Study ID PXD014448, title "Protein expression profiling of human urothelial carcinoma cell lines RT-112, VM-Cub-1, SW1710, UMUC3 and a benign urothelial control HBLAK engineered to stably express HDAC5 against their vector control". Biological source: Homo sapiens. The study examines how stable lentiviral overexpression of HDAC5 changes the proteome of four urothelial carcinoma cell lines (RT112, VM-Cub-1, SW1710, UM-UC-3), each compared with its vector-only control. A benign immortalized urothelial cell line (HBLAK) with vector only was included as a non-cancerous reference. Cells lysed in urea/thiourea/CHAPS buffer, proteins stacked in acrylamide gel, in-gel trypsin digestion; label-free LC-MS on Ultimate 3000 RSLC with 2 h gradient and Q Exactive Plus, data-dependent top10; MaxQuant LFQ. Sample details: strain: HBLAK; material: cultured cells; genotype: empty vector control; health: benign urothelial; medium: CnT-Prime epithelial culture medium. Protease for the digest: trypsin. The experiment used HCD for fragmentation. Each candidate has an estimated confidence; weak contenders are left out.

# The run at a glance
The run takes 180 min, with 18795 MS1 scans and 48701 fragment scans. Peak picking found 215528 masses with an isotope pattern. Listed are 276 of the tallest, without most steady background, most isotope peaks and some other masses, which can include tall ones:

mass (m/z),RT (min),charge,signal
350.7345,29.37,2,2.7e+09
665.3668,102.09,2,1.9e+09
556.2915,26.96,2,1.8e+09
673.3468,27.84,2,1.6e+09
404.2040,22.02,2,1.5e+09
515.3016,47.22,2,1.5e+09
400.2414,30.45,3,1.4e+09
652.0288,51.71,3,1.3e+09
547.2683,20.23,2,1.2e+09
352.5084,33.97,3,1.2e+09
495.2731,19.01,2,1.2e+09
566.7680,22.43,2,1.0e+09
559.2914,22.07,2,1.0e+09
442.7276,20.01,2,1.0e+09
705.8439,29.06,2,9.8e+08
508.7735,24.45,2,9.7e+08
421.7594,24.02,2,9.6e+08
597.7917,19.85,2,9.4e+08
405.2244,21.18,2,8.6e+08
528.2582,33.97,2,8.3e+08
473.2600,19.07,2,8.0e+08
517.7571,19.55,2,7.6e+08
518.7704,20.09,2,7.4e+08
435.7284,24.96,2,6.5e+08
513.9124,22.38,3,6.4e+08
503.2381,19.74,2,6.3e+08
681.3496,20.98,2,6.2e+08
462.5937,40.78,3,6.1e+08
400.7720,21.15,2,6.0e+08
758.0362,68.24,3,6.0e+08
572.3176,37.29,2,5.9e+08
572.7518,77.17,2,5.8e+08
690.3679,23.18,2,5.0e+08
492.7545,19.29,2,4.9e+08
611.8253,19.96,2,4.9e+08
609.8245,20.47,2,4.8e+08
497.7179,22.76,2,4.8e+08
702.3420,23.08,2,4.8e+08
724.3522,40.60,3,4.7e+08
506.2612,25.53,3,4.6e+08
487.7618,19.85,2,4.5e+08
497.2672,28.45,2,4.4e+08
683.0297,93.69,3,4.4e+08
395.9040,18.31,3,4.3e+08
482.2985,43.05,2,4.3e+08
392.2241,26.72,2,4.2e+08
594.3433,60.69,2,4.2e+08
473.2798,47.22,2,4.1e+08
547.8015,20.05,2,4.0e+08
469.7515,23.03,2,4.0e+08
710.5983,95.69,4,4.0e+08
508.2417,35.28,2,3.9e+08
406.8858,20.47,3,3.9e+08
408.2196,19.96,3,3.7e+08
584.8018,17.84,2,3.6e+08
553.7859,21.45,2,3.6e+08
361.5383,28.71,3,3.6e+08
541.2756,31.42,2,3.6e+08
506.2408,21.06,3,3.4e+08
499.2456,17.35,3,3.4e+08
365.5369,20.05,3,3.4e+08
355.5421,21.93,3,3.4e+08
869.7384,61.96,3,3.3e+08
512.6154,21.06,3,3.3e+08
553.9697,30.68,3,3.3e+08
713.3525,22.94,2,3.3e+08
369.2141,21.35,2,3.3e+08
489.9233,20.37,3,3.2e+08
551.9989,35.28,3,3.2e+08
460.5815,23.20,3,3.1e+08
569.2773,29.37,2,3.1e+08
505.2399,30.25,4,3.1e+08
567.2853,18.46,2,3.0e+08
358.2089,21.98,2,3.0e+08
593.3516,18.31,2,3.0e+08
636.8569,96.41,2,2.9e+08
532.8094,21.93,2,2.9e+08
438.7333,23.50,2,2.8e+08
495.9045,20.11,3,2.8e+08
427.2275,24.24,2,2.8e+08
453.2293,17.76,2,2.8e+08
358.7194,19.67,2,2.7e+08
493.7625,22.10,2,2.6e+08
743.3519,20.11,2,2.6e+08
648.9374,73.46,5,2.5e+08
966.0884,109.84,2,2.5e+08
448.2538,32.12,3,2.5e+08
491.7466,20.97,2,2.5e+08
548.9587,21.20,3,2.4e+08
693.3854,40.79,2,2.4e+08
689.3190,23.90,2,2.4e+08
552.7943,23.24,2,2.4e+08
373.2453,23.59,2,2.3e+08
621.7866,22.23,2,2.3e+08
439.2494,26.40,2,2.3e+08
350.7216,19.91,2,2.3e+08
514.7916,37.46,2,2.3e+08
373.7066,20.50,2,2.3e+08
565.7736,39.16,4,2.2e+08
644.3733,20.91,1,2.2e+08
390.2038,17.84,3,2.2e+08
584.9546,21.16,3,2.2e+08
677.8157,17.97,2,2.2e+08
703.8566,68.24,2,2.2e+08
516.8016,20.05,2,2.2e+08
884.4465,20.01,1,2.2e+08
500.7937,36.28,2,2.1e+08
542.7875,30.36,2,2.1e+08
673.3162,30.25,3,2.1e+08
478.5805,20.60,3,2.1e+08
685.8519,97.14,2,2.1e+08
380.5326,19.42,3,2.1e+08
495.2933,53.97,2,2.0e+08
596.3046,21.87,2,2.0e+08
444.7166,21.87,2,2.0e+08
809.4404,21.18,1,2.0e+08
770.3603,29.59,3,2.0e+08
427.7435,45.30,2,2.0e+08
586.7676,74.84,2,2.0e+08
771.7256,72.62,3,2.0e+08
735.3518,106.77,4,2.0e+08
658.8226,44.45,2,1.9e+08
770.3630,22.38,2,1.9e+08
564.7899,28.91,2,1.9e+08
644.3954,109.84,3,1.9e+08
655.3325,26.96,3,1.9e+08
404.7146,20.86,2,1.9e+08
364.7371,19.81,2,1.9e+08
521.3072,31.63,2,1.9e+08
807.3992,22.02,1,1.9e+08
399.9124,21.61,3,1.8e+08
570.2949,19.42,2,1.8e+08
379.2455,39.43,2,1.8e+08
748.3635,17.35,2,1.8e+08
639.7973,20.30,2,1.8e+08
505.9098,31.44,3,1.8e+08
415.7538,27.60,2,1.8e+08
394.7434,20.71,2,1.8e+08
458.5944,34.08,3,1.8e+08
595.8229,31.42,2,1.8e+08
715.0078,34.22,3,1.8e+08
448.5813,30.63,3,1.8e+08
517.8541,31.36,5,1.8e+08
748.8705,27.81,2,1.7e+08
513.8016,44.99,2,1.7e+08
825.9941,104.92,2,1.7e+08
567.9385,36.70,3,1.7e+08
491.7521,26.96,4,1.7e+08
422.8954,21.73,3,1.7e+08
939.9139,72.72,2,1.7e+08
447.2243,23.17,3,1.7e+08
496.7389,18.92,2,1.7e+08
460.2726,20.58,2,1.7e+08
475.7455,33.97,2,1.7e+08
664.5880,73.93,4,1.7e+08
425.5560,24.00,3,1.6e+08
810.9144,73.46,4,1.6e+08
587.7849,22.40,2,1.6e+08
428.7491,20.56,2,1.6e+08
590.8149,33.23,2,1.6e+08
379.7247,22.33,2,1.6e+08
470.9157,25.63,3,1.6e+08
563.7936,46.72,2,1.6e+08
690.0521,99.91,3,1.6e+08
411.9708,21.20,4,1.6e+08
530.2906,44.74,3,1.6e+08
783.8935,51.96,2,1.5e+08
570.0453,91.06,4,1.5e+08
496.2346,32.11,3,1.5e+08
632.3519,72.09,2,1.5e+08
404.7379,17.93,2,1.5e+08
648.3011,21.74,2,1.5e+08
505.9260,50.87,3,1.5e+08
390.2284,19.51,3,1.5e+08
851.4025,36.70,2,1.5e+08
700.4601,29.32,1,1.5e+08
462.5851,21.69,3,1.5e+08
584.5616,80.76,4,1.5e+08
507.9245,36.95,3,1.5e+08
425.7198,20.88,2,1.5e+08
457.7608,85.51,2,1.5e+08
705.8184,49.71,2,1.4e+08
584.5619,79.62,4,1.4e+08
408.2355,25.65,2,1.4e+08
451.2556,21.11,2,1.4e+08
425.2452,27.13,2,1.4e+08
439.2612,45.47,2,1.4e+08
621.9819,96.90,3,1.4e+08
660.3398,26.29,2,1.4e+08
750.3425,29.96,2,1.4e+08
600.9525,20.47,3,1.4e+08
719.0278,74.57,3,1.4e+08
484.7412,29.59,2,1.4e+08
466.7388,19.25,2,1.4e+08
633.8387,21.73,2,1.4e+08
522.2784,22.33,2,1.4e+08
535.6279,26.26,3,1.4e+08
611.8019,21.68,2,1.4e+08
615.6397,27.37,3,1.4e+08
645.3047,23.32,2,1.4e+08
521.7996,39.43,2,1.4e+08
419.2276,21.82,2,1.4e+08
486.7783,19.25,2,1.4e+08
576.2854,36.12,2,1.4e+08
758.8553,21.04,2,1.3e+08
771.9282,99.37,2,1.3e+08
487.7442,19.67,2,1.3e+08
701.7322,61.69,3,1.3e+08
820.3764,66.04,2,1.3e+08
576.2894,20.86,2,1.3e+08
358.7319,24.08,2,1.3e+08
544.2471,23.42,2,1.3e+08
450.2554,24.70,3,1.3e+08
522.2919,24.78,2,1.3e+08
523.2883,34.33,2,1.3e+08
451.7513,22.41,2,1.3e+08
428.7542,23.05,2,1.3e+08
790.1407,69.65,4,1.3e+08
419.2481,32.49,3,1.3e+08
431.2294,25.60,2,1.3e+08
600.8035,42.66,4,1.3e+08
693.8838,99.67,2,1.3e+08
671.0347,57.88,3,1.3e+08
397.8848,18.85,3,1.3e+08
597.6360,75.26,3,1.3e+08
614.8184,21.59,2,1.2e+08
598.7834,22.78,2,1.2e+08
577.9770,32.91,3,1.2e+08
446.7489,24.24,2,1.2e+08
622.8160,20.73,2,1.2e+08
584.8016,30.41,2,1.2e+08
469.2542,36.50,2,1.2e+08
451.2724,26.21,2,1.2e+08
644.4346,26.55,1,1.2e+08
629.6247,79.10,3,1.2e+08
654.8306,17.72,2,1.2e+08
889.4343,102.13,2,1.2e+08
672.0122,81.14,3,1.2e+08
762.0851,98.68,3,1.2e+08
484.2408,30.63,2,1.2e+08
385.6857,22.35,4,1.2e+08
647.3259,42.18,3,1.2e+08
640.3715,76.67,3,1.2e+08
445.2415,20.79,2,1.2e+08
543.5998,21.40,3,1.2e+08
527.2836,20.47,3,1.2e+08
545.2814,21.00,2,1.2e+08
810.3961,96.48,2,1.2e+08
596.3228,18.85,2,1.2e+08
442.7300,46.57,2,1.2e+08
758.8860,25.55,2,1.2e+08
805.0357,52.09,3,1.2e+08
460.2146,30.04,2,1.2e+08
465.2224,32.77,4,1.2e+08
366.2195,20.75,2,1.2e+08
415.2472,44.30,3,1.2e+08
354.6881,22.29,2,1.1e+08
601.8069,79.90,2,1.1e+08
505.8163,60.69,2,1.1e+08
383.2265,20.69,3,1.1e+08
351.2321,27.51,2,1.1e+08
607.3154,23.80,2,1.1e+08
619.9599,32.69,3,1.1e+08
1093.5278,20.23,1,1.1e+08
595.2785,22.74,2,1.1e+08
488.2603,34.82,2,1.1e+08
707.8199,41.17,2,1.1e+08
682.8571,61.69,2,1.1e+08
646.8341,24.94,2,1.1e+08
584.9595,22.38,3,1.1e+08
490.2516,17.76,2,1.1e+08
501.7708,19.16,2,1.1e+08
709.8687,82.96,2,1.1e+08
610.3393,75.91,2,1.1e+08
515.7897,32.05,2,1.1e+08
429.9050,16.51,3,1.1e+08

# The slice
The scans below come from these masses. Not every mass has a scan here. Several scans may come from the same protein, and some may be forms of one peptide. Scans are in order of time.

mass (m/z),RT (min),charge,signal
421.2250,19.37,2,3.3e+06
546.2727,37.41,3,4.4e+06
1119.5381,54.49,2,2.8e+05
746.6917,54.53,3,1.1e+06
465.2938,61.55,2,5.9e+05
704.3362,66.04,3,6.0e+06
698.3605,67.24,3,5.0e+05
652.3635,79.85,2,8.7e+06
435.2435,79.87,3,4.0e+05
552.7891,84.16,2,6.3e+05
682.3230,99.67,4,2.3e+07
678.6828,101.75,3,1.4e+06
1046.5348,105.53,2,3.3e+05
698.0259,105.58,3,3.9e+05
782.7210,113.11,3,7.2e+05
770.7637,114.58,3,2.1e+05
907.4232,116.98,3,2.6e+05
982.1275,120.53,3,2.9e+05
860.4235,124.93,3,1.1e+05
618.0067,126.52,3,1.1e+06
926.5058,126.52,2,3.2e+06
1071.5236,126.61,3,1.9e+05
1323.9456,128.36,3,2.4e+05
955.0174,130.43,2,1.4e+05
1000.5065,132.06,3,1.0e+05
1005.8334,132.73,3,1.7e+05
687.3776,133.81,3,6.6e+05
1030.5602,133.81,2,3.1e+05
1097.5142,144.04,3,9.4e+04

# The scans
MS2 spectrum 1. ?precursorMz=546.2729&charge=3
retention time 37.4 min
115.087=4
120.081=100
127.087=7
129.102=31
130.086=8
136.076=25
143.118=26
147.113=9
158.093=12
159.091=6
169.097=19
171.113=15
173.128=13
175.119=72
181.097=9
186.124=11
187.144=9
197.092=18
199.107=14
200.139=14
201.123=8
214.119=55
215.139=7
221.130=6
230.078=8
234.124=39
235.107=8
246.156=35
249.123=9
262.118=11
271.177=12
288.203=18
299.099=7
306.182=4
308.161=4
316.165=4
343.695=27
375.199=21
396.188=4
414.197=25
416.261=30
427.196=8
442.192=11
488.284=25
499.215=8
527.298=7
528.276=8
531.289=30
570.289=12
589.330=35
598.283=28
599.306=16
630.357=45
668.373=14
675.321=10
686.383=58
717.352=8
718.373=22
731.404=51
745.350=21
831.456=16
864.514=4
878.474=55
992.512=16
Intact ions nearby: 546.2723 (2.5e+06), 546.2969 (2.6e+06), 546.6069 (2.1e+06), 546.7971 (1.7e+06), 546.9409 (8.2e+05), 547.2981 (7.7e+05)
Peak assignments: 120.081 [imm. F], 158.093 [y(1)-NH3], 175.119 [y(1)], 200.139 [a(2)], 271.177 [y(2)-NH3], 288.203 [y(2)], 375.199 [b(3)], 718.373 [b(6)]
What it could be:
* QVFELTDQVC(+57.02)ELR 60%
Probably mixed in: VNFTVDQIR (2+), giving 214.119 [b(2)], 416.261 [y(3)], 531.289 [y(4)], 630.357 [y(5)], 731.404 [y(6)], 878.474 [y(7)], 992.512 [y(8)]

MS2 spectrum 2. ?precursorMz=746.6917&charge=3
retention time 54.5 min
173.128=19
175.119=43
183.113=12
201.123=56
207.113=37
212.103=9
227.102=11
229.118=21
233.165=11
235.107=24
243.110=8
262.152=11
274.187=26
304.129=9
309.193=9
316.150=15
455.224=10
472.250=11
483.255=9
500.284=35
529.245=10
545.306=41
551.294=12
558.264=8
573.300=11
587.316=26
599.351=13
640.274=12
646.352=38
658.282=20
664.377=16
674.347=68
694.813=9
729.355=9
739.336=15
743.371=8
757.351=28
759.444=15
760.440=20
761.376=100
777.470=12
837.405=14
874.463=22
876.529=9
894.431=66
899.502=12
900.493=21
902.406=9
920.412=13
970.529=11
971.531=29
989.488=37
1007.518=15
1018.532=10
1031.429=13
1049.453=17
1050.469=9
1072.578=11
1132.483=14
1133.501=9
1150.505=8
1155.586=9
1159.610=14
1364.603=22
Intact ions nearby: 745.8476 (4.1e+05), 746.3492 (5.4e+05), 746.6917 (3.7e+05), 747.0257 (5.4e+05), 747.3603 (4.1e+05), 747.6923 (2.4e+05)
Peak assignments: 175.119 [y(1)], 201.123 [a(2)], 227.102 [PE internal], 229.118 [b(2)], 274.187 [y(2)], 316.150 [TVD internal], 483.255 [y(4)-NH3], 500.284 [y(4)], 587.316 [y(5)], 640.274 [b(5)-H2O], 658.282 [b(5)], 674.347 [y(6)], 729.355 [a(6)], 743.371 [y(7)-H2O], 757.351 [b(6)], 761.376 [y(7)], 874.463 [y(8)], 902.406 [b(7)-H2O], 920.412 [b(7)], 989.488 [y(9)], 1049.453 [b(8)], 1150.505 [b(9)], 1364.603 [b(11)]
What it could be:
* EVYEHVYETVDISSSPEVR 99%

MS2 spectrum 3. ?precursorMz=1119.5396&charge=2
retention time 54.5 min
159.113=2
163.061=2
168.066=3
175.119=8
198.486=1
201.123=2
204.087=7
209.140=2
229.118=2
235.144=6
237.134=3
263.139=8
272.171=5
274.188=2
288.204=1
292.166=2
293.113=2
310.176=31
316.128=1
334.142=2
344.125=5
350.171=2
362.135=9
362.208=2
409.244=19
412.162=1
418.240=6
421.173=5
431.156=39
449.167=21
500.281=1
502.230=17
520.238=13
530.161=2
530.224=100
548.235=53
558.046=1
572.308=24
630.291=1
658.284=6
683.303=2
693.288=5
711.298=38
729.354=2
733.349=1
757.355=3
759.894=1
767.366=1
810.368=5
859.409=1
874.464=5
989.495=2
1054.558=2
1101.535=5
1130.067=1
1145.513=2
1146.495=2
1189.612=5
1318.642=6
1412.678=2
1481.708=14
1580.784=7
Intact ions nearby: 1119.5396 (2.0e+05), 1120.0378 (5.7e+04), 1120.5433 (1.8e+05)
The same neutral mass as scan 2, at another charge and at about the same time. Recurring here: scan 2's b(2), b(5), b(6), y(1), y(2), y(4), y(8) and y(9).
Peak assignments: 175.119 [y(1)], 201.123 [a(2)], 229.118 [b(2)], 274.188 [y(2)], 500.281 [y(4)], 630.291 [a(5)], 658.284 [b(5)], 729.354 [a(6)], 757.355 [b(6)], 859.409 [y(15)++], 874.464 [y(8)], 989.495 [y(9)], 1189.612 [y(11)], 1318.642 [y(12)], 1481.708 [y(13)], 1580.784 [y(14)]
What it could be:
* EVYEHVYETVDISSSPEVR 90%

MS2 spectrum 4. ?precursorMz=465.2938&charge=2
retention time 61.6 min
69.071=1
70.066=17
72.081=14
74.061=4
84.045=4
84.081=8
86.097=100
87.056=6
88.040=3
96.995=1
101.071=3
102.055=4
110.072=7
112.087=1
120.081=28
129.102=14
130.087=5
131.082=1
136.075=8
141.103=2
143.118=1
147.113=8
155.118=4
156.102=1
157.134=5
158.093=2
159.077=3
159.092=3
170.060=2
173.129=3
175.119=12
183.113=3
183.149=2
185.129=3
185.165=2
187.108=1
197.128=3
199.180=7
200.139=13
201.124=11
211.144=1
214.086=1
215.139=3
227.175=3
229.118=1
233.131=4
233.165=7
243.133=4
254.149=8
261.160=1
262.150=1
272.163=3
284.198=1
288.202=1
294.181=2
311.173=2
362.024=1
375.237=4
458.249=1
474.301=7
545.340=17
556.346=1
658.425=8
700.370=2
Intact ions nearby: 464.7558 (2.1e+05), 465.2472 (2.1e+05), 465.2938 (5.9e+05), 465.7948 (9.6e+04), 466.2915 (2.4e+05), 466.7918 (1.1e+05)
Peak assignments: 72.081 [imm. V], 86.097 [imm. L/I], 112.087 [imm. R-NH3], 131.082 [a(2)], 157.134 [LA-CO internal], 158.093 [y(1)-NH3], 159.077 [b(2)], 173.129 [SL-CO internal], 175.119 [y(1)], 183.113 [SL-H2O internal], 185.129 [LA internal], 199.180 [LL-CO internal], 201.124 [SL internal], 227.175 [LL internal], 254.149 [b(3)-H2O], 262.150 [y(2)], 272.163 [b(3)], 284.198 [LAV internal], 375.237 [y(3)], 474.301 [y(4)], 545.340 [y(5)], 658.425 [y(6)]
What it could be:
* ASLLAVLSR 99%

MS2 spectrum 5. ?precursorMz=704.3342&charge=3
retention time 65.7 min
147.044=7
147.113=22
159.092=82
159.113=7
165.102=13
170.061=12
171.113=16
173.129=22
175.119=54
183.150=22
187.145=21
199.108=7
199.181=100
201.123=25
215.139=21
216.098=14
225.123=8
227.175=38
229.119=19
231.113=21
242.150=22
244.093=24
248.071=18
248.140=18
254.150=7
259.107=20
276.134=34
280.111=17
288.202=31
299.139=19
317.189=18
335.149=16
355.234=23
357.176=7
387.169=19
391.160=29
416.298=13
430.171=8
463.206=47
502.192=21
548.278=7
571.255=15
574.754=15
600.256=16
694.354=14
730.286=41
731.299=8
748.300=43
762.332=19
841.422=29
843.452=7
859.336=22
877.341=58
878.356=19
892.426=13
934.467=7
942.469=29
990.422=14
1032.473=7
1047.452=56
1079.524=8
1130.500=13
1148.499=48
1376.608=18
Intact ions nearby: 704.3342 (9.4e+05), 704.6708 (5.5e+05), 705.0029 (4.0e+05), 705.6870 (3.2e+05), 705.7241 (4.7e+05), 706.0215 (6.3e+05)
Peak assignments: no ion series assigned
What it could be: not identified

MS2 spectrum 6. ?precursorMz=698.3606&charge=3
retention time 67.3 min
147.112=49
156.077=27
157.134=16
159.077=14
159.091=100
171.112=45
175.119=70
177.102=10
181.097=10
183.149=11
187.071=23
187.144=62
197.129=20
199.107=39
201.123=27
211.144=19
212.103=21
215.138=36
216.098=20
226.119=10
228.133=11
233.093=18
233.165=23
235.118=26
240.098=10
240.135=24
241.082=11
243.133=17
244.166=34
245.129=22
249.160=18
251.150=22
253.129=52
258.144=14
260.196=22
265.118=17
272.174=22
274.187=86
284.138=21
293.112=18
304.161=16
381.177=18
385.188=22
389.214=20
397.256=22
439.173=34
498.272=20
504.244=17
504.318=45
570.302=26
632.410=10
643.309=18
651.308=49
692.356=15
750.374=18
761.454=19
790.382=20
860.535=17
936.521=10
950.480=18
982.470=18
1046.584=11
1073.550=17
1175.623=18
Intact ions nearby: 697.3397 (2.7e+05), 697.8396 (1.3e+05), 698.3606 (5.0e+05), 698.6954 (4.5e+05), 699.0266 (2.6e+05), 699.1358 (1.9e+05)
Peak assignments: 147.112 [y(1)], 159.091 [imm. W], 171.112 [a(2)], 181.097 [b(2)-H2O], 199.107 [b(2)], 260.196 [y(2)], 385.188 [b(3)], 498.272 [b(4)], 504.318 [y(4)], 632.410 [y(5)], 692.356 [prec-H2O+++], 761.454 [y(6)], 790.382 [b(6)], 860.535 [y(7)], 1046.584 [y(9)], 1175.623 [y(10)]
What it could be:
* TPWLYEQEGEVEKPFIK 99%

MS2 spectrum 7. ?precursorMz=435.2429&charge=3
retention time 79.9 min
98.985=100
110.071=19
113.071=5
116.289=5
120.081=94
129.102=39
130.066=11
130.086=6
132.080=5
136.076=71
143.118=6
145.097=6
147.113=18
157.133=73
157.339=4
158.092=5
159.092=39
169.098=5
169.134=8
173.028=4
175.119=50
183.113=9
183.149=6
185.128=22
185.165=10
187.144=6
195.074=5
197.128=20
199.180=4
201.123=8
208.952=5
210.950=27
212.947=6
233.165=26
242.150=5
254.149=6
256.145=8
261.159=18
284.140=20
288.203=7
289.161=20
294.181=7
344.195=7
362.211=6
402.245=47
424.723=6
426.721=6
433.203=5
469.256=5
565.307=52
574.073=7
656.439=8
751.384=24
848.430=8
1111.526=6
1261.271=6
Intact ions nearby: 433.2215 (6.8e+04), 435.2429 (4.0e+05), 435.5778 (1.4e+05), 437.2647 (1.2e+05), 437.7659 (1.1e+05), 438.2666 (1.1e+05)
Peak assignments: 136.076 [imm. Y], 157.133 [a(2)], 158.092 [y(1)-NH3], 159.092 [imm. W], 169.098 [AP internal], 175.119 [y(1)], 183.113 [LS-H2O internal], 185.128 [b(2)], 201.123 [LS internal], 256.145 [PW-CO internal], 284.140 [PW internal], 289.161 [y(2)], 402.245 [y(3)], 424.723 [y(6)++], 565.307 [y(4)], 751.384 [y(5)]
What it could be:
* ALLSAPWYLNR 99%

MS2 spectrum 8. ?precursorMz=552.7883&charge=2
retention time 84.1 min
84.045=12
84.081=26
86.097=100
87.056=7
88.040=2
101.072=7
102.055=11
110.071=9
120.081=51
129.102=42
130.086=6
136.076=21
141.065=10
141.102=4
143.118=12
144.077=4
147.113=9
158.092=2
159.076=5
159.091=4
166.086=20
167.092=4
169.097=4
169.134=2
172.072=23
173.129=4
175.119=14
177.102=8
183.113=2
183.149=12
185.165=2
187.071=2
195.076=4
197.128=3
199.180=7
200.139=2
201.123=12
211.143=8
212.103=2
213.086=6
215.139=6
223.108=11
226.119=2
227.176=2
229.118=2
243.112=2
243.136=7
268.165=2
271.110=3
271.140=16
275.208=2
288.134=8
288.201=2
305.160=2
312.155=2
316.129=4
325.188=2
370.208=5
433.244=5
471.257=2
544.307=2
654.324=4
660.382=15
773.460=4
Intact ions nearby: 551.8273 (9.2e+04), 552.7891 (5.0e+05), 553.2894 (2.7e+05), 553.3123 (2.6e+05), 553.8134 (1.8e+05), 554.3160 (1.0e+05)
Peak assignments: 86.097 [imm. L/I], 87.056 [a(1)], 120.081 [imm. F], 144.077 [a(2)], 166.086 [y(1)], 172.072 [b(2)], 173.129 [VT-CO internal], 183.113 [VT-H2O internal], 183.149 [PL-CO internal], 201.123 [VT internal], 211.143 [PL internal], 212.103 [NP internal], 223.108 [y(2)], 268.165 [PLG internal], 271.140 [b(3)], 325.188 [NPL internal], 370.208 [b(4)], 433.244 [y(4)], 471.257 [b(5)], 654.324 [b(7)-H2O]
What it could be:
* (+57.02)-GGVVTSNPLGF 75%

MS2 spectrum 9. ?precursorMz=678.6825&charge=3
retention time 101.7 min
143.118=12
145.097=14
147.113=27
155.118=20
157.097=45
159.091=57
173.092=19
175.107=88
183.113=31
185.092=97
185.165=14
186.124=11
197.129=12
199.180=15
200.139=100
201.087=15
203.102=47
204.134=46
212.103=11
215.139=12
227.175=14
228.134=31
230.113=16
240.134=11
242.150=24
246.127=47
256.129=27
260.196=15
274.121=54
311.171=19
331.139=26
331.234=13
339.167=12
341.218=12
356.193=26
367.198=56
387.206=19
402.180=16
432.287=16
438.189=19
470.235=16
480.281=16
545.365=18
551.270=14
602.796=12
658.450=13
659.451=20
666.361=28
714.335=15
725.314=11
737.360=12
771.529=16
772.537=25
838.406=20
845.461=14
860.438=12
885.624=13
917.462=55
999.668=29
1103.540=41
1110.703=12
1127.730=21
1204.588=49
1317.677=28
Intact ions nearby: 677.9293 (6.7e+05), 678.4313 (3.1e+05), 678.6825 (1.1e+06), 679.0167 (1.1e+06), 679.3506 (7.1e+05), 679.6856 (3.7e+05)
Peak assignments: 145.097 [TA-CO internal], 147.113 [y(1)], 159.091 [imm. W], 173.092 [TA internal], 175.107 [a(2)], 185.092 [b(2)-H2O], 186.124 [y(2)-H2O], 197.129 [LT-H2O internal], 199.180 [LL-CO internal], 203.102 [b(2)], 204.134 [y(2)], 212.103 [TAG-H2O internal], 215.139 [LT internal], 227.175 [LL internal], 230.113 [TAG internal], 242.150 [AGL internal], 246.127 [LC(+57.02)-CO internal], 256.129 [b(3)-H2O], 274.121 [LC(+57.02) internal], 367.198 [y(3)], 387.206 [LC(+57.02)L internal], 402.180 [AGLC(+57.02) internal], 438.189 [WGGH internal], 480.281 [y(4)], 602.796 [y(10)++], 666.361 [y(5)], 860.438 [y(7)], 917.462 [y(8)], 1103.540 [y(9)], 1204.588 [y(10)], 1317.677 [y(11)]
What it could be:
* TTAGLC(+57.02)LLTWGGHWLYGK 99%
Probably mixed in: NLQNLLILTAIK (2+), giving 228.134 [b(2)], 260.196 [y(2)], 331.234 [y(3)], 356.193 [b(3)], 470.235 [b(4)], 545.365 [y(5)], 658.450 [y(6)], 771.529 [y(7)]

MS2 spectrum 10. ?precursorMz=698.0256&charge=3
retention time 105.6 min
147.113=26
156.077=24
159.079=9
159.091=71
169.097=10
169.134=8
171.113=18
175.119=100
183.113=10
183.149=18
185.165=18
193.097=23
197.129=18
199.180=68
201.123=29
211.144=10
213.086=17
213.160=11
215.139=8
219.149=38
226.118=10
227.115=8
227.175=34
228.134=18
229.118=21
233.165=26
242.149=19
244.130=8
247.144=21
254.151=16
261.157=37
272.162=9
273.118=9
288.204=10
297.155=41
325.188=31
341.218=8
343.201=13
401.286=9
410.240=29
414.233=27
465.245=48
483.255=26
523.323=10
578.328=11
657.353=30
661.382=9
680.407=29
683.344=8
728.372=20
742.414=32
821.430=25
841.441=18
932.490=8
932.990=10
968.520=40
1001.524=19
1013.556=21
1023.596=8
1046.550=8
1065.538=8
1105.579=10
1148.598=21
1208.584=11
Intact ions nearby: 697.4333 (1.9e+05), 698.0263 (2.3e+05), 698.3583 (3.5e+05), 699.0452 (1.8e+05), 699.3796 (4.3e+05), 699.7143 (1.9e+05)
Peak assignments: 147.113 [y(1)], 159.091 [imm. W], 171.113 [b(1)], 244.130 [y(2)-NH3], 254.151 [b(2)-H2O], 261.157 [y(2)], 272.162 [b(2)], 273.118 [QGS internal], 325.188 [b(3)-H2O], 343.201 [b(3)], 414.233 [b(4)], 465.245 [y(4)], 483.255 [b(5)-H2O], 578.328 [y(5)], 657.353 [b(7)], 821.430 [y(7)], 1208.584 [y(11)]
What it could be:
* (+57.02)-LTAASVGVQGSGWGWLGFNK 90%

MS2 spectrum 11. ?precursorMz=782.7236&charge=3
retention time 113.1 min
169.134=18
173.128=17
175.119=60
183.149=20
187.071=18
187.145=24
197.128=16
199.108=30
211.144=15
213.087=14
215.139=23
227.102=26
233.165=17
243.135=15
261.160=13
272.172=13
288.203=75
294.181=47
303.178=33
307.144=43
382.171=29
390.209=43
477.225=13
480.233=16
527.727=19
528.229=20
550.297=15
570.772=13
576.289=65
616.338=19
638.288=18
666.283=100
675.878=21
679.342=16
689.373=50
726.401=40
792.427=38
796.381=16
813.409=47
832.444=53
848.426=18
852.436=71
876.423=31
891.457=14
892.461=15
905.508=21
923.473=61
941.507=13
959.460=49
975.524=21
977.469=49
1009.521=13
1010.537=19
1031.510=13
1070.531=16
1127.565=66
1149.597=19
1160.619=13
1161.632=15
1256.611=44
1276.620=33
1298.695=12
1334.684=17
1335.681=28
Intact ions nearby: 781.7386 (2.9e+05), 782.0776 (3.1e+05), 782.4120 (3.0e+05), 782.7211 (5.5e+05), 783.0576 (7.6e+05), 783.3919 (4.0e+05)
Peak assignments: 175.119 [y(1)], 183.149 [PL-CO internal], 187.071 [EG internal], 187.145 [LT-CO internal], 197.128 [LT-H2O internal], 211.144 [PL internal], 215.139 [LT internal], 243.135 [IE internal], 303.178 [y(3)], 382.171 [b(7)++], 390.209 [y(4)], 480.233 [b(9)-H2O++], 576.289 [y(5)], 638.288 [a(6)], 666.283 [b(6)], 689.373 [y(6)], 848.426 [a(8)], 852.436 [y(7)], 876.423 [b(8)], 923.473 [y(8)], 959.460 [b(9)-H2O], 977.469 [b(9)], 1070.531 [y(9)], 1127.565 [y(10)], 1256.611 [y(11)], 1276.620 [b(12)]
What it could be:
* DRSSGYPLTIEGFAYLWSGAR 99%
Probably mixed in: KVDNELNPVWNEILEFDLR (3+), giving 288.203 [y(2)], 550.297 [y(4)], 679.342 [y(5)], 792.427 [y(6)], 813.409 [b(7)], 905.508 [y(7)]

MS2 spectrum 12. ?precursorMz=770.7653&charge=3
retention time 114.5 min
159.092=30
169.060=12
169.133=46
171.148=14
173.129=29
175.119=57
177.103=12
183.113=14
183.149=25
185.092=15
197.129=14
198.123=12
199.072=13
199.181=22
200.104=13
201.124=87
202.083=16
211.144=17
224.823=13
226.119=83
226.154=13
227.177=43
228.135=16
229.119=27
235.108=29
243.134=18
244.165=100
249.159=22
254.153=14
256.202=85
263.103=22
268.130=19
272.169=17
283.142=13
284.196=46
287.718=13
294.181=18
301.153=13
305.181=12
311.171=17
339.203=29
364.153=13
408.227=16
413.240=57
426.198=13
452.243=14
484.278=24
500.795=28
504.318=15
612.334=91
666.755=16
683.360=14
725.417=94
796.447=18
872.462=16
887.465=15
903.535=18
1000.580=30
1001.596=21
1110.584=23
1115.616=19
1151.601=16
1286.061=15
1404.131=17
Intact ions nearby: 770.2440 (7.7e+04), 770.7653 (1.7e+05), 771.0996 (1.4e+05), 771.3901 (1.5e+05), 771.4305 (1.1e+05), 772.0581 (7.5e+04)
Peak assignments: 202.083 [SGG internal], 226.154 [y(2)-H2O], 244.165 [y(2)], 256.202 [a(2)], 283.142 [VNS-H2O internal], 284.196 [b(2)], 301.153 [VNS internal], 311.171 [PVN internal], 413.240 [b(3)], 426.198 [DPVN internal], 484.278 [b(4)], 500.795 [y(9)++], 504.318 [y(4)], 612.334 [b(5)], 725.417 [b(6)], 796.447 [b(7)], 903.535 [y(8)], 1000.580 [y(9)], 1115.616 [y(10)]
What it could be:
* (+57.02)-LLEAQIASGGVVDPVNSVFLPK 75%

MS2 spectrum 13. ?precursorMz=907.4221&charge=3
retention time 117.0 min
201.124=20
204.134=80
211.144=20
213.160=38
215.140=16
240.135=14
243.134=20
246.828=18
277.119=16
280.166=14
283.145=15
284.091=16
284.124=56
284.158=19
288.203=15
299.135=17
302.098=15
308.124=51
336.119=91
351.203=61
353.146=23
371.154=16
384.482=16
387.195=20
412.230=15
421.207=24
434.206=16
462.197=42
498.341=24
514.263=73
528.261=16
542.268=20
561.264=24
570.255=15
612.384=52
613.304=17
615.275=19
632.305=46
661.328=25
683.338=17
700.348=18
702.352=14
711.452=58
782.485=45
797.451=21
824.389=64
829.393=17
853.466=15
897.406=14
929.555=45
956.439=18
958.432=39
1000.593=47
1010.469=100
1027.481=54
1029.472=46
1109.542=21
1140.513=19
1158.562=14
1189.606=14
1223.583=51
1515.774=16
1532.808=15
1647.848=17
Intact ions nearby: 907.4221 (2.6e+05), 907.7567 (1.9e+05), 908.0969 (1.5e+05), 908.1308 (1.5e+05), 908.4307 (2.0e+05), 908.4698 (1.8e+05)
Peak assignments: 204.134 [y(2)], 240.135 [APA internal], 284.124 [PAD internal], 299.135 [PSN internal], 308.124 [a(3)], 336.119 [b(3)], 351.203 [y(3)], 371.154 [PADS internal], 462.197 [PSNY internal], 514.263 [y(4)], 561.264 [PSNYV internal], 570.255 [y(9)-H2O++], 615.275 [b(6)-H2O], 632.305 [PSNYVA internal], 700.348 [y(5)], 829.393 [y(6)], 958.432 [y(7)], 1029.472 [y(8)], 1140.513 [y(9)-NH3]
What it could be:
* N(+0.98)GYIPSNYVAPADSIQAEEWYFGK 85%

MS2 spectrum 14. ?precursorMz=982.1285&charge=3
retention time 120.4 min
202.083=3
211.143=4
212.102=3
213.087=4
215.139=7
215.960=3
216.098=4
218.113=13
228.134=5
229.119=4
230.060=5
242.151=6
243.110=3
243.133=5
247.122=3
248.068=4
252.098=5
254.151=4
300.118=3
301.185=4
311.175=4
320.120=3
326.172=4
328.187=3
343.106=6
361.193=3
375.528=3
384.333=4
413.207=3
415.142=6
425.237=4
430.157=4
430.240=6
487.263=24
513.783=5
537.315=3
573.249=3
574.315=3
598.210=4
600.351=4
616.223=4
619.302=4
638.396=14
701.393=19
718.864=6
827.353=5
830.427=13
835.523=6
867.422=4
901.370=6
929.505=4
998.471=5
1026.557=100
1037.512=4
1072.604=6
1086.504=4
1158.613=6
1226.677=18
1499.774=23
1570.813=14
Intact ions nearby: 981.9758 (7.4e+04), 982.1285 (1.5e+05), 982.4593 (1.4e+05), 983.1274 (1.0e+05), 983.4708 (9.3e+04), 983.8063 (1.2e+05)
Peak assignments: 202.083 [NS internal], 211.143 [LP internal], 213.087 [PD internal], 215.139 [TL internal], 216.098 [AGS internal], 229.119 [VE internal], 230.060 [SC(+57.02)-H2O internal], 242.151 [LAG internal], 248.068 [SC(+57.02) internal], 300.118 [PDS internal], 326.172 [PVE internal], 343.106 [b(3)-H2O], 430.240 [y(4)], 487.263 [y(5)], 513.783 [y(10)++], 600.351 [y(6)], 616.223 [PDSDNS internal], 701.393 [y(7)], 830.427 [y(8)], 929.505 [y(9)], 1026.557 [y(10)], 1226.677 [y(12)], 1499.774 [y(15)], 1570.813 [y(16)]
What it could be:
* (+42.01)-ASC(+57.02)PDSDNSWVLAGSESLPVETLGPASR 90%

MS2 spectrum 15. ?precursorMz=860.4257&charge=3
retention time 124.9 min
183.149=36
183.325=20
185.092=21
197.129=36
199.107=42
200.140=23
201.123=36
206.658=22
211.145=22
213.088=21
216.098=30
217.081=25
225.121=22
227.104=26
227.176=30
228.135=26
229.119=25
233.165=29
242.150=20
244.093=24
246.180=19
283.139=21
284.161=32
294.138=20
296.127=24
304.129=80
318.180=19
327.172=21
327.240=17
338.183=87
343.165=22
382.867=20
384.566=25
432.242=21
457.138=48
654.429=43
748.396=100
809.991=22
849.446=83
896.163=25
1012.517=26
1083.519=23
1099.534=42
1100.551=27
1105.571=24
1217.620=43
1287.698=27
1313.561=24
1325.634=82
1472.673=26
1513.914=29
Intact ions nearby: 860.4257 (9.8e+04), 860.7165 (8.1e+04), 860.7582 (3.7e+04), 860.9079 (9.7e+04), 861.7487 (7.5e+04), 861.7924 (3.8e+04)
Peak assignments: 244.093 [ADG internal], 284.161 [b(3)-H2O], 318.180 [VFA internal], 748.396 [y(6)], 849.446 [y(7)], 1012.517 [y(8)], 1099.534 [y(9)], 1325.634 [y(11)]
What it could be:
* TSLLMVFADGAFPESYTPTVFER as its M+1 isotope 60%

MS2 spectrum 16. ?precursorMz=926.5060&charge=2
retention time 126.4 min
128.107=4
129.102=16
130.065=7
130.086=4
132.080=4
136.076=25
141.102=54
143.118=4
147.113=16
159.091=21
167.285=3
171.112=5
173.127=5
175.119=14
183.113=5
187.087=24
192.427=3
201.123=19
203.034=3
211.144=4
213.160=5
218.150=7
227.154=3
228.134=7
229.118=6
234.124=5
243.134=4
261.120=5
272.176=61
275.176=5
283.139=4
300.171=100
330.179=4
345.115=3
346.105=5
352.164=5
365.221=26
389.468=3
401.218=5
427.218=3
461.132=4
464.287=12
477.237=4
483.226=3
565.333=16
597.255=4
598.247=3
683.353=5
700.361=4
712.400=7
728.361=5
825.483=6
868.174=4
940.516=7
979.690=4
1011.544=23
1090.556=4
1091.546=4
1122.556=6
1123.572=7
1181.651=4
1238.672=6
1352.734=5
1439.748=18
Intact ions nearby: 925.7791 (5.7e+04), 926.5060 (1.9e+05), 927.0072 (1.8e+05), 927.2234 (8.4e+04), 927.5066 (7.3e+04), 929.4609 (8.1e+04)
Peak assignments: 129.102 [y(1)-H2O], 130.086 [y(1)-NH3], 143.118 [GL-CO internal], 147.113 [y(1)], 159.091 [imm. W], 171.112 [GL internal], 201.123 [y(2)-NH3], 218.150 [y(2)], 228.134 [GGL internal], 229.118 [DI internal], 272.176 [a(2)], 300.171 [b(2)], 365.221 [y(3)], 464.287 [y(4)], 477.237 [DIFT internal], 565.333 [y(5)], 712.400 [y(6)], 728.361 [b(7)], 825.483 [y(7)], 940.516 [y(8)], 1011.544 [y(9)], 1123.572 [b(11)-NH3], 1181.651 [y(11)], 1238.672 [y(12)], 1352.734 [y(13)], 1439.748 [y(14)]
What it could be:
* LWISNGGLADIFTVFAK 99%

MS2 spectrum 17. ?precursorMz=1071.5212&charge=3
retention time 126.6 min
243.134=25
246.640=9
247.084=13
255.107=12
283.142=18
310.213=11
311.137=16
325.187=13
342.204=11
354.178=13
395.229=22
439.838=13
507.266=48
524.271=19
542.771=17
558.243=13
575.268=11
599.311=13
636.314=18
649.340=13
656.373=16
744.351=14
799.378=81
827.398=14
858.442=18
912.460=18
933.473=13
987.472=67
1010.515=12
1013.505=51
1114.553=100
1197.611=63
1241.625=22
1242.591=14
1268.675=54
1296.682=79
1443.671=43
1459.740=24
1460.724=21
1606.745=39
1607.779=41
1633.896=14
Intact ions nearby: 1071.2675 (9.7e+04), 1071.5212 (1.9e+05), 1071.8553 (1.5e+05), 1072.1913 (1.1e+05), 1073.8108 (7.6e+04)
Peak assignments: 283.142 [YF-CO internal], 310.213 [PLV internal], 311.137 [YF internal], 342.204 [LLD internal], 507.266 [y(4)], 542.771 [b(10)++], 599.311 [b(11)++], 636.314 [y(5)], 656.373 [b(6)], 799.378 [y(6)], 858.442 [b(8)], 912.460 [y(7)], 987.472 [b(9)], 1013.505 [y(8)], 1114.553 [y(9)], 1197.611 [b(11)], 1296.682 [b(12)], 1443.671 [y(12)], 1459.740 [b(13)], 1606.745 [y(13)]
What it could be:
* RSALLDSDEPLVYFYDDVTTLYEGFQR 99%

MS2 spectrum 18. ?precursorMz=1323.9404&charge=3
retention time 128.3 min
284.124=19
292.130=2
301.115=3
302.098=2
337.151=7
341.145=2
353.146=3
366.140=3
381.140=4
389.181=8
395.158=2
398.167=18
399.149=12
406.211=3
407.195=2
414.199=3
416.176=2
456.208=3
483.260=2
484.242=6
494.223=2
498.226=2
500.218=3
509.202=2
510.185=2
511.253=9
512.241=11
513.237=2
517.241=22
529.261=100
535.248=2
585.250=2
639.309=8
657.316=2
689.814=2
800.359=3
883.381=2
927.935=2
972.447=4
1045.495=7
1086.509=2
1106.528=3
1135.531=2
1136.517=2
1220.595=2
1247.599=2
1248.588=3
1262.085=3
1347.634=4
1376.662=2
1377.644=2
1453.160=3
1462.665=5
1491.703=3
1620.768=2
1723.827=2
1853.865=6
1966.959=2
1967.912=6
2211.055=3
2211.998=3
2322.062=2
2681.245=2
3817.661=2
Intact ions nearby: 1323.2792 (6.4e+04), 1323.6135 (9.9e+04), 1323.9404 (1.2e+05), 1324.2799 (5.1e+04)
Peak assignments: 284.124 [b(5)-H2O++], 292.130 [QY internal], 301.115 [GEN internal], 389.181 [PQY internal], 398.167 [PGEN internal], 414.199 [y(4)-H2O], 456.208 [b(4)], 498.226 [PDER internal], 511.253 [y(5)-H2O], 512.241 [y(5)-NH3], 517.241 [PQYQ internal], 529.261 [y(5)], 535.248 [b(9)-NH3++], 585.250 [b(5)], 639.309 [y(6)-H2O], 657.316 [y(6)], 689.814 [b(11)++], 927.935 [b(15)++], 1045.495 [y(9)], 1086.509 [b(9)], 1106.528 [b(18)++], 1347.634 [b(22)++], 1462.665 [b(24)++], 1491.703 [b(12)], 1620.768 [b(13)], 1967.912 [b(16)], 2211.998 [b(18)]
What it could be:
* KDPDERPTFEYIQ(+0.98)SFLEDYFTATEPQYQPGENL as its M+1 isotope 90%

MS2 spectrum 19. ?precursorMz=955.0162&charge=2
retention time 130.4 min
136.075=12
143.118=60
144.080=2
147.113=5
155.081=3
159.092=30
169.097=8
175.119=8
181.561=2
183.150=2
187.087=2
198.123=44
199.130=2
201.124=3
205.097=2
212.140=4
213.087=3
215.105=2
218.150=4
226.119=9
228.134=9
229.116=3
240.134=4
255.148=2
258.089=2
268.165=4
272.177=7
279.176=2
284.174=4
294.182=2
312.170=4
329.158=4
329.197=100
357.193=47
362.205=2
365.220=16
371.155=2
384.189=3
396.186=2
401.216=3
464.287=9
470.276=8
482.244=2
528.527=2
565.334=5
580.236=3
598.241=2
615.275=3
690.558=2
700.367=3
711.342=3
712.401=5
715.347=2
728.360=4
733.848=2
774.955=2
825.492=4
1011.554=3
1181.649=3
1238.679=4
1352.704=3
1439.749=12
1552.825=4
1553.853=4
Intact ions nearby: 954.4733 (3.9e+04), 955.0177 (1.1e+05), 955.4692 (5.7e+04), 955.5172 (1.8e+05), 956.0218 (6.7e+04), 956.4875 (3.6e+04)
Compared with scan 16, the neutral mass is about 57.02 Da heavier. Shared peaks include that scan's y(4), y(5), y(6), y(7), y(9), y(11), y(12) and y(14). Moved by the same mass: scan 16's b(2) to 357.193.
Peak assignments: 143.118 [a(1)], 147.113 [y(1)], 159.092 [imm. W], 201.124 [y(2)-NH3], 218.150 [y(2)], 228.134 [GGL internal], 229.116 [DI internal], 329.197 [a(2)], 357.193 [b(2)], 362.205 [IFT internal], 365.220 [y(3)], 464.287 [y(4)], 470.276 [b(3)], 565.334 [y(5)], 711.342 [b(6)-NH3], 712.401 [y(6)], 728.360 [b(6)], 825.492 [y(7)], 1011.554 [y(9)], 1181.649 [y(11)], 1238.679 [y(12)], 1352.704 [y(13)], 1439.749 [y(14)], 1552.825 [y(15)]
What it could be:
* (+57.02)-LWISNGGLADIFTVFAK 70%

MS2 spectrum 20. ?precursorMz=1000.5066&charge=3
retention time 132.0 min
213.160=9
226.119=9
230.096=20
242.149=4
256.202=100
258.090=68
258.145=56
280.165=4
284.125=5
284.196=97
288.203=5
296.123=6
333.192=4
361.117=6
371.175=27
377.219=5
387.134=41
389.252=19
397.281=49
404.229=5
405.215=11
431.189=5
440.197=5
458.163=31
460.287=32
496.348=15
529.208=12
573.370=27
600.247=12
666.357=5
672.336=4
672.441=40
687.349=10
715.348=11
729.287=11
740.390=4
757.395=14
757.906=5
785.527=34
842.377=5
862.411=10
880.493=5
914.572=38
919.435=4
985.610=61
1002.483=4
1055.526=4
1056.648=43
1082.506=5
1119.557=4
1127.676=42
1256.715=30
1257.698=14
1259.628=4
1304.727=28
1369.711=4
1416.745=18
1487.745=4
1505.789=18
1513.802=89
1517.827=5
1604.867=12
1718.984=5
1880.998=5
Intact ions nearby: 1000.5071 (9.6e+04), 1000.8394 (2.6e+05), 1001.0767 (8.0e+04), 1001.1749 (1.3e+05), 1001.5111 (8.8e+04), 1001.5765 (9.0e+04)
Peak assignments: 213.160 [IV internal], 230.096 [PC(+57.02)-CO internal], 258.090 [PC(+57.02) internal], 258.145 [b(3)], 284.196 [VLA internal], 288.203 [y(2)], 361.117 [C(+57.02)EA internal], 371.175 [PC(+57.02)I internal], 377.219 [a(4)], 387.134 [PC(+57.02)E internal], 389.252 [y(3)], 397.281 [IVLA internal], 405.215 [b(4)], 460.287 [y(4)], 529.208 [PC(+57.02)EAA internal], 573.370 [y(5)], 600.247 [PC(+57.02)EAAA internal], 672.441 [y(6)], 757.395 [y(14)++], 785.527 [y(7)], 862.411 [b(8)], 914.572 [y(8)], 985.610 [y(9)], 1002.483 [b(10)-H2O], 1056.648 [y(10)], 1119.557 [b(11)], 1127.676 [y(11)], 1256.715 [y(12)], 1416.745 [y(13)], 1513.802 [y(14)]
What it could be:
* SVAFPC(+57.02)ISTGVFGYPC(+57.02)EAAAEIVLATLR 99%

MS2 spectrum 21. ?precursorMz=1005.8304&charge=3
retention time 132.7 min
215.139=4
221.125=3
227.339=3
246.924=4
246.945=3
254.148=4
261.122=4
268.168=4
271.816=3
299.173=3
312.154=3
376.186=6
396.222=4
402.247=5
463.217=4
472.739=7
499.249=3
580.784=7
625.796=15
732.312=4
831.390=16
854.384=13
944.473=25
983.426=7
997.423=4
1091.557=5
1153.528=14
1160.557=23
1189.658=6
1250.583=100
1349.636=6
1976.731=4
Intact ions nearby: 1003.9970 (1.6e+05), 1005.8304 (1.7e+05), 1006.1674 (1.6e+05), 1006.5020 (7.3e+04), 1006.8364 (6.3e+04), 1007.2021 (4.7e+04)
Peak assignments: 268.168 [PGL internal], 376.186 [IFD internal], 402.247 [y(3)], 463.217 [SIFD internal], 625.796 [y(10)++], 831.390 [b(7)], 854.384 [y(6)], 944.473 [b(8)], 983.426 [y(7)], 1153.528 [y(9)], 1160.557 [b(10)-H2O], 1250.583 [y(10)]
What it could be:
* VPFTEEQLFSIFDIVPGLEYC(+57.02)EVQR 90%

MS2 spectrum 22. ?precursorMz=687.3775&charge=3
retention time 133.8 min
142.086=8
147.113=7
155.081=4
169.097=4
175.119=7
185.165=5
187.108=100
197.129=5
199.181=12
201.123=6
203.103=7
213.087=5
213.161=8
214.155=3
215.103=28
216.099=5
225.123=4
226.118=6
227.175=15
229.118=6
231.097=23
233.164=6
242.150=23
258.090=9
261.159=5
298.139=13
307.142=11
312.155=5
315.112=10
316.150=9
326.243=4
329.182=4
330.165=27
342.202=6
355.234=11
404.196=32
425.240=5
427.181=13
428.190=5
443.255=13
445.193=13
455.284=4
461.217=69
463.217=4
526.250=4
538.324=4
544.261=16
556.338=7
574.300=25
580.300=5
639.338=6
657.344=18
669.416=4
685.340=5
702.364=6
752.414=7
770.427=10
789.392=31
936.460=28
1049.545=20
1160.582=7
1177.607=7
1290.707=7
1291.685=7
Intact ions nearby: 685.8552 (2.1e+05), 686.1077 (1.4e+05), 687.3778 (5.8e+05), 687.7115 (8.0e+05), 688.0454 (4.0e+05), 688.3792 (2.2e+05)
Peak assignments: 147.113 [y(1)], 155.081 [GP internal], 185.165 [VL-CO internal], 187.108 [a(2)], 199.181 [LI-CO internal], 201.123 [VT internal], 203.103 [TE-CO internal], 213.087 [TE-H2O internal], 213.161 [VL internal], 214.155 [LQ-CO internal], 215.103 [b(2)], 216.099 [SQ internal], 227.175 [LI internal], 229.118 [EV internal], 231.097 [TE internal], 233.164 [LF-CO internal], 242.150 [LQ internal], 258.090 [PC(+57.02) internal], 261.159 [LF internal], 298.139 [b(3)-H2O], 307.142 [y(2)], 312.155 [VTE-H2O internal], 315.112 [GPC(+57.02) internal], 316.150 [b(3)], 326.243 [VLI internal], 329.182 [SQI internal], 330.165 [VTE internal], 342.202 [EVL internal], 355.234 [ILQ internal], 404.196 [y(3)], 427.181 [b(4)-H2O], 445.193 [b(4)], 455.284 [EVLI internal], 461.217 [y(4)], 526.250 [b(5)-H2O], 544.261 [b(5)], 574.300 [y(5)], 580.300 [y(10)-H2O++], 639.338 [b(6)-H2O], 657.344 [b(6)], 685.340 [y(6)-NH3], 702.364 [y(6)], 752.414 [b(7)-H2O], 770.427 [b(7)], 789.392 [y(7)], 936.460 [y(8)], 1049.545 [y(9)], 1160.582 [y(10)-NH3], 1177.607 [y(10)]
What it could be:
* DVTEVLILQLFSQIGPC(+57.02)K 99%

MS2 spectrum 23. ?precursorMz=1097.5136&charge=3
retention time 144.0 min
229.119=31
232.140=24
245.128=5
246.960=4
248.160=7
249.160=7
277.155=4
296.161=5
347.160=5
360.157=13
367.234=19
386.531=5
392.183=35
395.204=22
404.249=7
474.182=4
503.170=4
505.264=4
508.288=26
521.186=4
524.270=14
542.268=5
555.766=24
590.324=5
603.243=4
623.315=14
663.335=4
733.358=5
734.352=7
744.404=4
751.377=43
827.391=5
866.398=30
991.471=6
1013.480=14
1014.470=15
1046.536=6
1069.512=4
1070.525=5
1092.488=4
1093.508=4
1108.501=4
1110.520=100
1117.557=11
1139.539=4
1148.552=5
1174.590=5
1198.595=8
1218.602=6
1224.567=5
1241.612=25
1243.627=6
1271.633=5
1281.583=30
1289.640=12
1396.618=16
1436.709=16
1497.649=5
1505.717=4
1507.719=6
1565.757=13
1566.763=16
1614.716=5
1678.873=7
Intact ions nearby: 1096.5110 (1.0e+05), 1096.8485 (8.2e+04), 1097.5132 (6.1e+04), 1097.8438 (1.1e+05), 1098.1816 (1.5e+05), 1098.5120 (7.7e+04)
Peak assignments: 229.119 [b(2)], 232.140 [y(2)], 245.128 [PF internal], 249.160 [LY-CO internal], 277.155 [LY internal], 360.157 [PFD internal], 392.183 [b(3)], 395.204 [y(3)], 505.264 [b(4)], 508.288 [y(4)], 555.766 [y(9)++], 603.243 [PFDQD internal], 623.315 [y(5)], 663.335 [b(6)], 733.358 [y(6)-H2O], 734.352 [y(6)-NH3], 744.404 [b(7)-H2O], 751.377 [y(6)], 866.398 [y(7)], 1013.480 [y(8)], 1046.536 [b(9)], 1093.508 [y(9)-NH3], 1110.520 [y(9)], 1117.557 [b(10)], 1139.539 [b(21)++], 1218.602 [b(11)], 1224.567 [y(10)], 1271.633 [b(12)-H2O], 1281.583 [y(11)], 1289.640 [b(12)], 1396.618 [y(12)], 1436.709 [b(13)], 1497.649 [y(13)], 1565.757 [b(14)], 1566.763 [b(14) iso1], 1678.873 [b(15)]
What it could be:
* DLYLASVFHATAFELDTDGNPFDQDIYGR 99%

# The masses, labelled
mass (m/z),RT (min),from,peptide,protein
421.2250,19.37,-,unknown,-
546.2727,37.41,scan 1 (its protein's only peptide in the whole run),QVFELTDQVC(+57.02)ELR (uncertain),"CARD14, if the peptide is right (rests on one peptide)"
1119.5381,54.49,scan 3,EVYEHVYETVDISSSPEVR,LIN7C
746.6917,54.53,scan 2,EVYEHVYETVDISSSPEVR,LIN7C
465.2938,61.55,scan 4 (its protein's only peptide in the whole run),ASLLAVLSR,TOR4A (rests on one peptide)
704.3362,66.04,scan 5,unknown,-
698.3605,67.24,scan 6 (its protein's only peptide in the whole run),TPWLYEQEGEVEKPFIK,PCM1 (rests on one peptide)
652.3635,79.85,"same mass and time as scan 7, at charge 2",ALLSAPWYLNR,HEXA
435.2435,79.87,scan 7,ALLSAPWYLNR,HEXA
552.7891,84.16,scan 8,(+57.02)-GGVVTSNPLGF (uncertain),"ACADVL, if the peptide is right"
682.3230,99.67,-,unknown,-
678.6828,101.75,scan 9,TTAGLC(+57.02)LLTWGGHWLYGK,AGK
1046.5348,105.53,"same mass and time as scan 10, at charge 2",(+57.02)-LTAASVGVQGSGWGWLGFNK,SOD2
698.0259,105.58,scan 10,(+57.02)-LTAASVGVQGSGWGWLGFNK,SOD2
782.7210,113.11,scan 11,DRSSGYPLTIEGFAYLWSGAR,HNRNPUL1
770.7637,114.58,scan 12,(+57.02)-LLEAQIASGGVVDPVNSVFLPK (uncertain),"DSP, if the peptide is right"
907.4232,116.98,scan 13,N(+0.98)GYIPSNYVAPADSIQAEEWYFGK,YES1
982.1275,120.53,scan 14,(+42.01)-ASC(+57.02)PDSDNSWVLAGSESLPVETLGPASR,PBXIP1
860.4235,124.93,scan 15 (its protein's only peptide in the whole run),TSLLMVFADGAFPESYTPTVFER as its M+1 isotope (uncertain),"RHOD, if the peptide is right (rests on one peptide)"
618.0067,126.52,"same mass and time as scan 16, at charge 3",LWISNGGLADIFTVFAK,ACADVL
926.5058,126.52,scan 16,LWISNGGLADIFTVFAK,ACADVL
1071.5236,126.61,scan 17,RSALLDSDEPLVYFYDDVTTLYEGFQR,ACSL1
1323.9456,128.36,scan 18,KDPDERPTFEYIQ(+0.98)SFLEDYFTATEPQYQPGENL as its M+1 isotope,YES1
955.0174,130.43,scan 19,(+57.02)-LWISNGGLADIFTVFAK (uncertain),"ACADVL, if the peptide is right"
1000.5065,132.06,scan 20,SVAFPC(+57.02)ISTGVFGYPC(+57.02)EAAAEIVLATLR,MACROD1
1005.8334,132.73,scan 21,VPFTEEQLFSIFDIVPGLEYC(+57.02)EVQR,RBM45
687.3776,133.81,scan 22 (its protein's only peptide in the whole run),DVTEVLILQLFSQIGPC(+57.02)K,TIAL1 (rests on one peptide)
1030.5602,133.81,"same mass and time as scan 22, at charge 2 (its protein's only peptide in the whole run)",DVTEVLILQLFSQIGPC(+57.02)K,TIAL1 (rests on one peptide)
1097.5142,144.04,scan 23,DLYLASVFHATAFELDTDGNPFDQDIYGR,SERPINH1

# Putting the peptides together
- Scans 13 and 18: 2 peptides of Tyrosine-protein kinase Yes (YES1, P07947). These scans cover residues 139-162 and 511-543 of its 543 residues.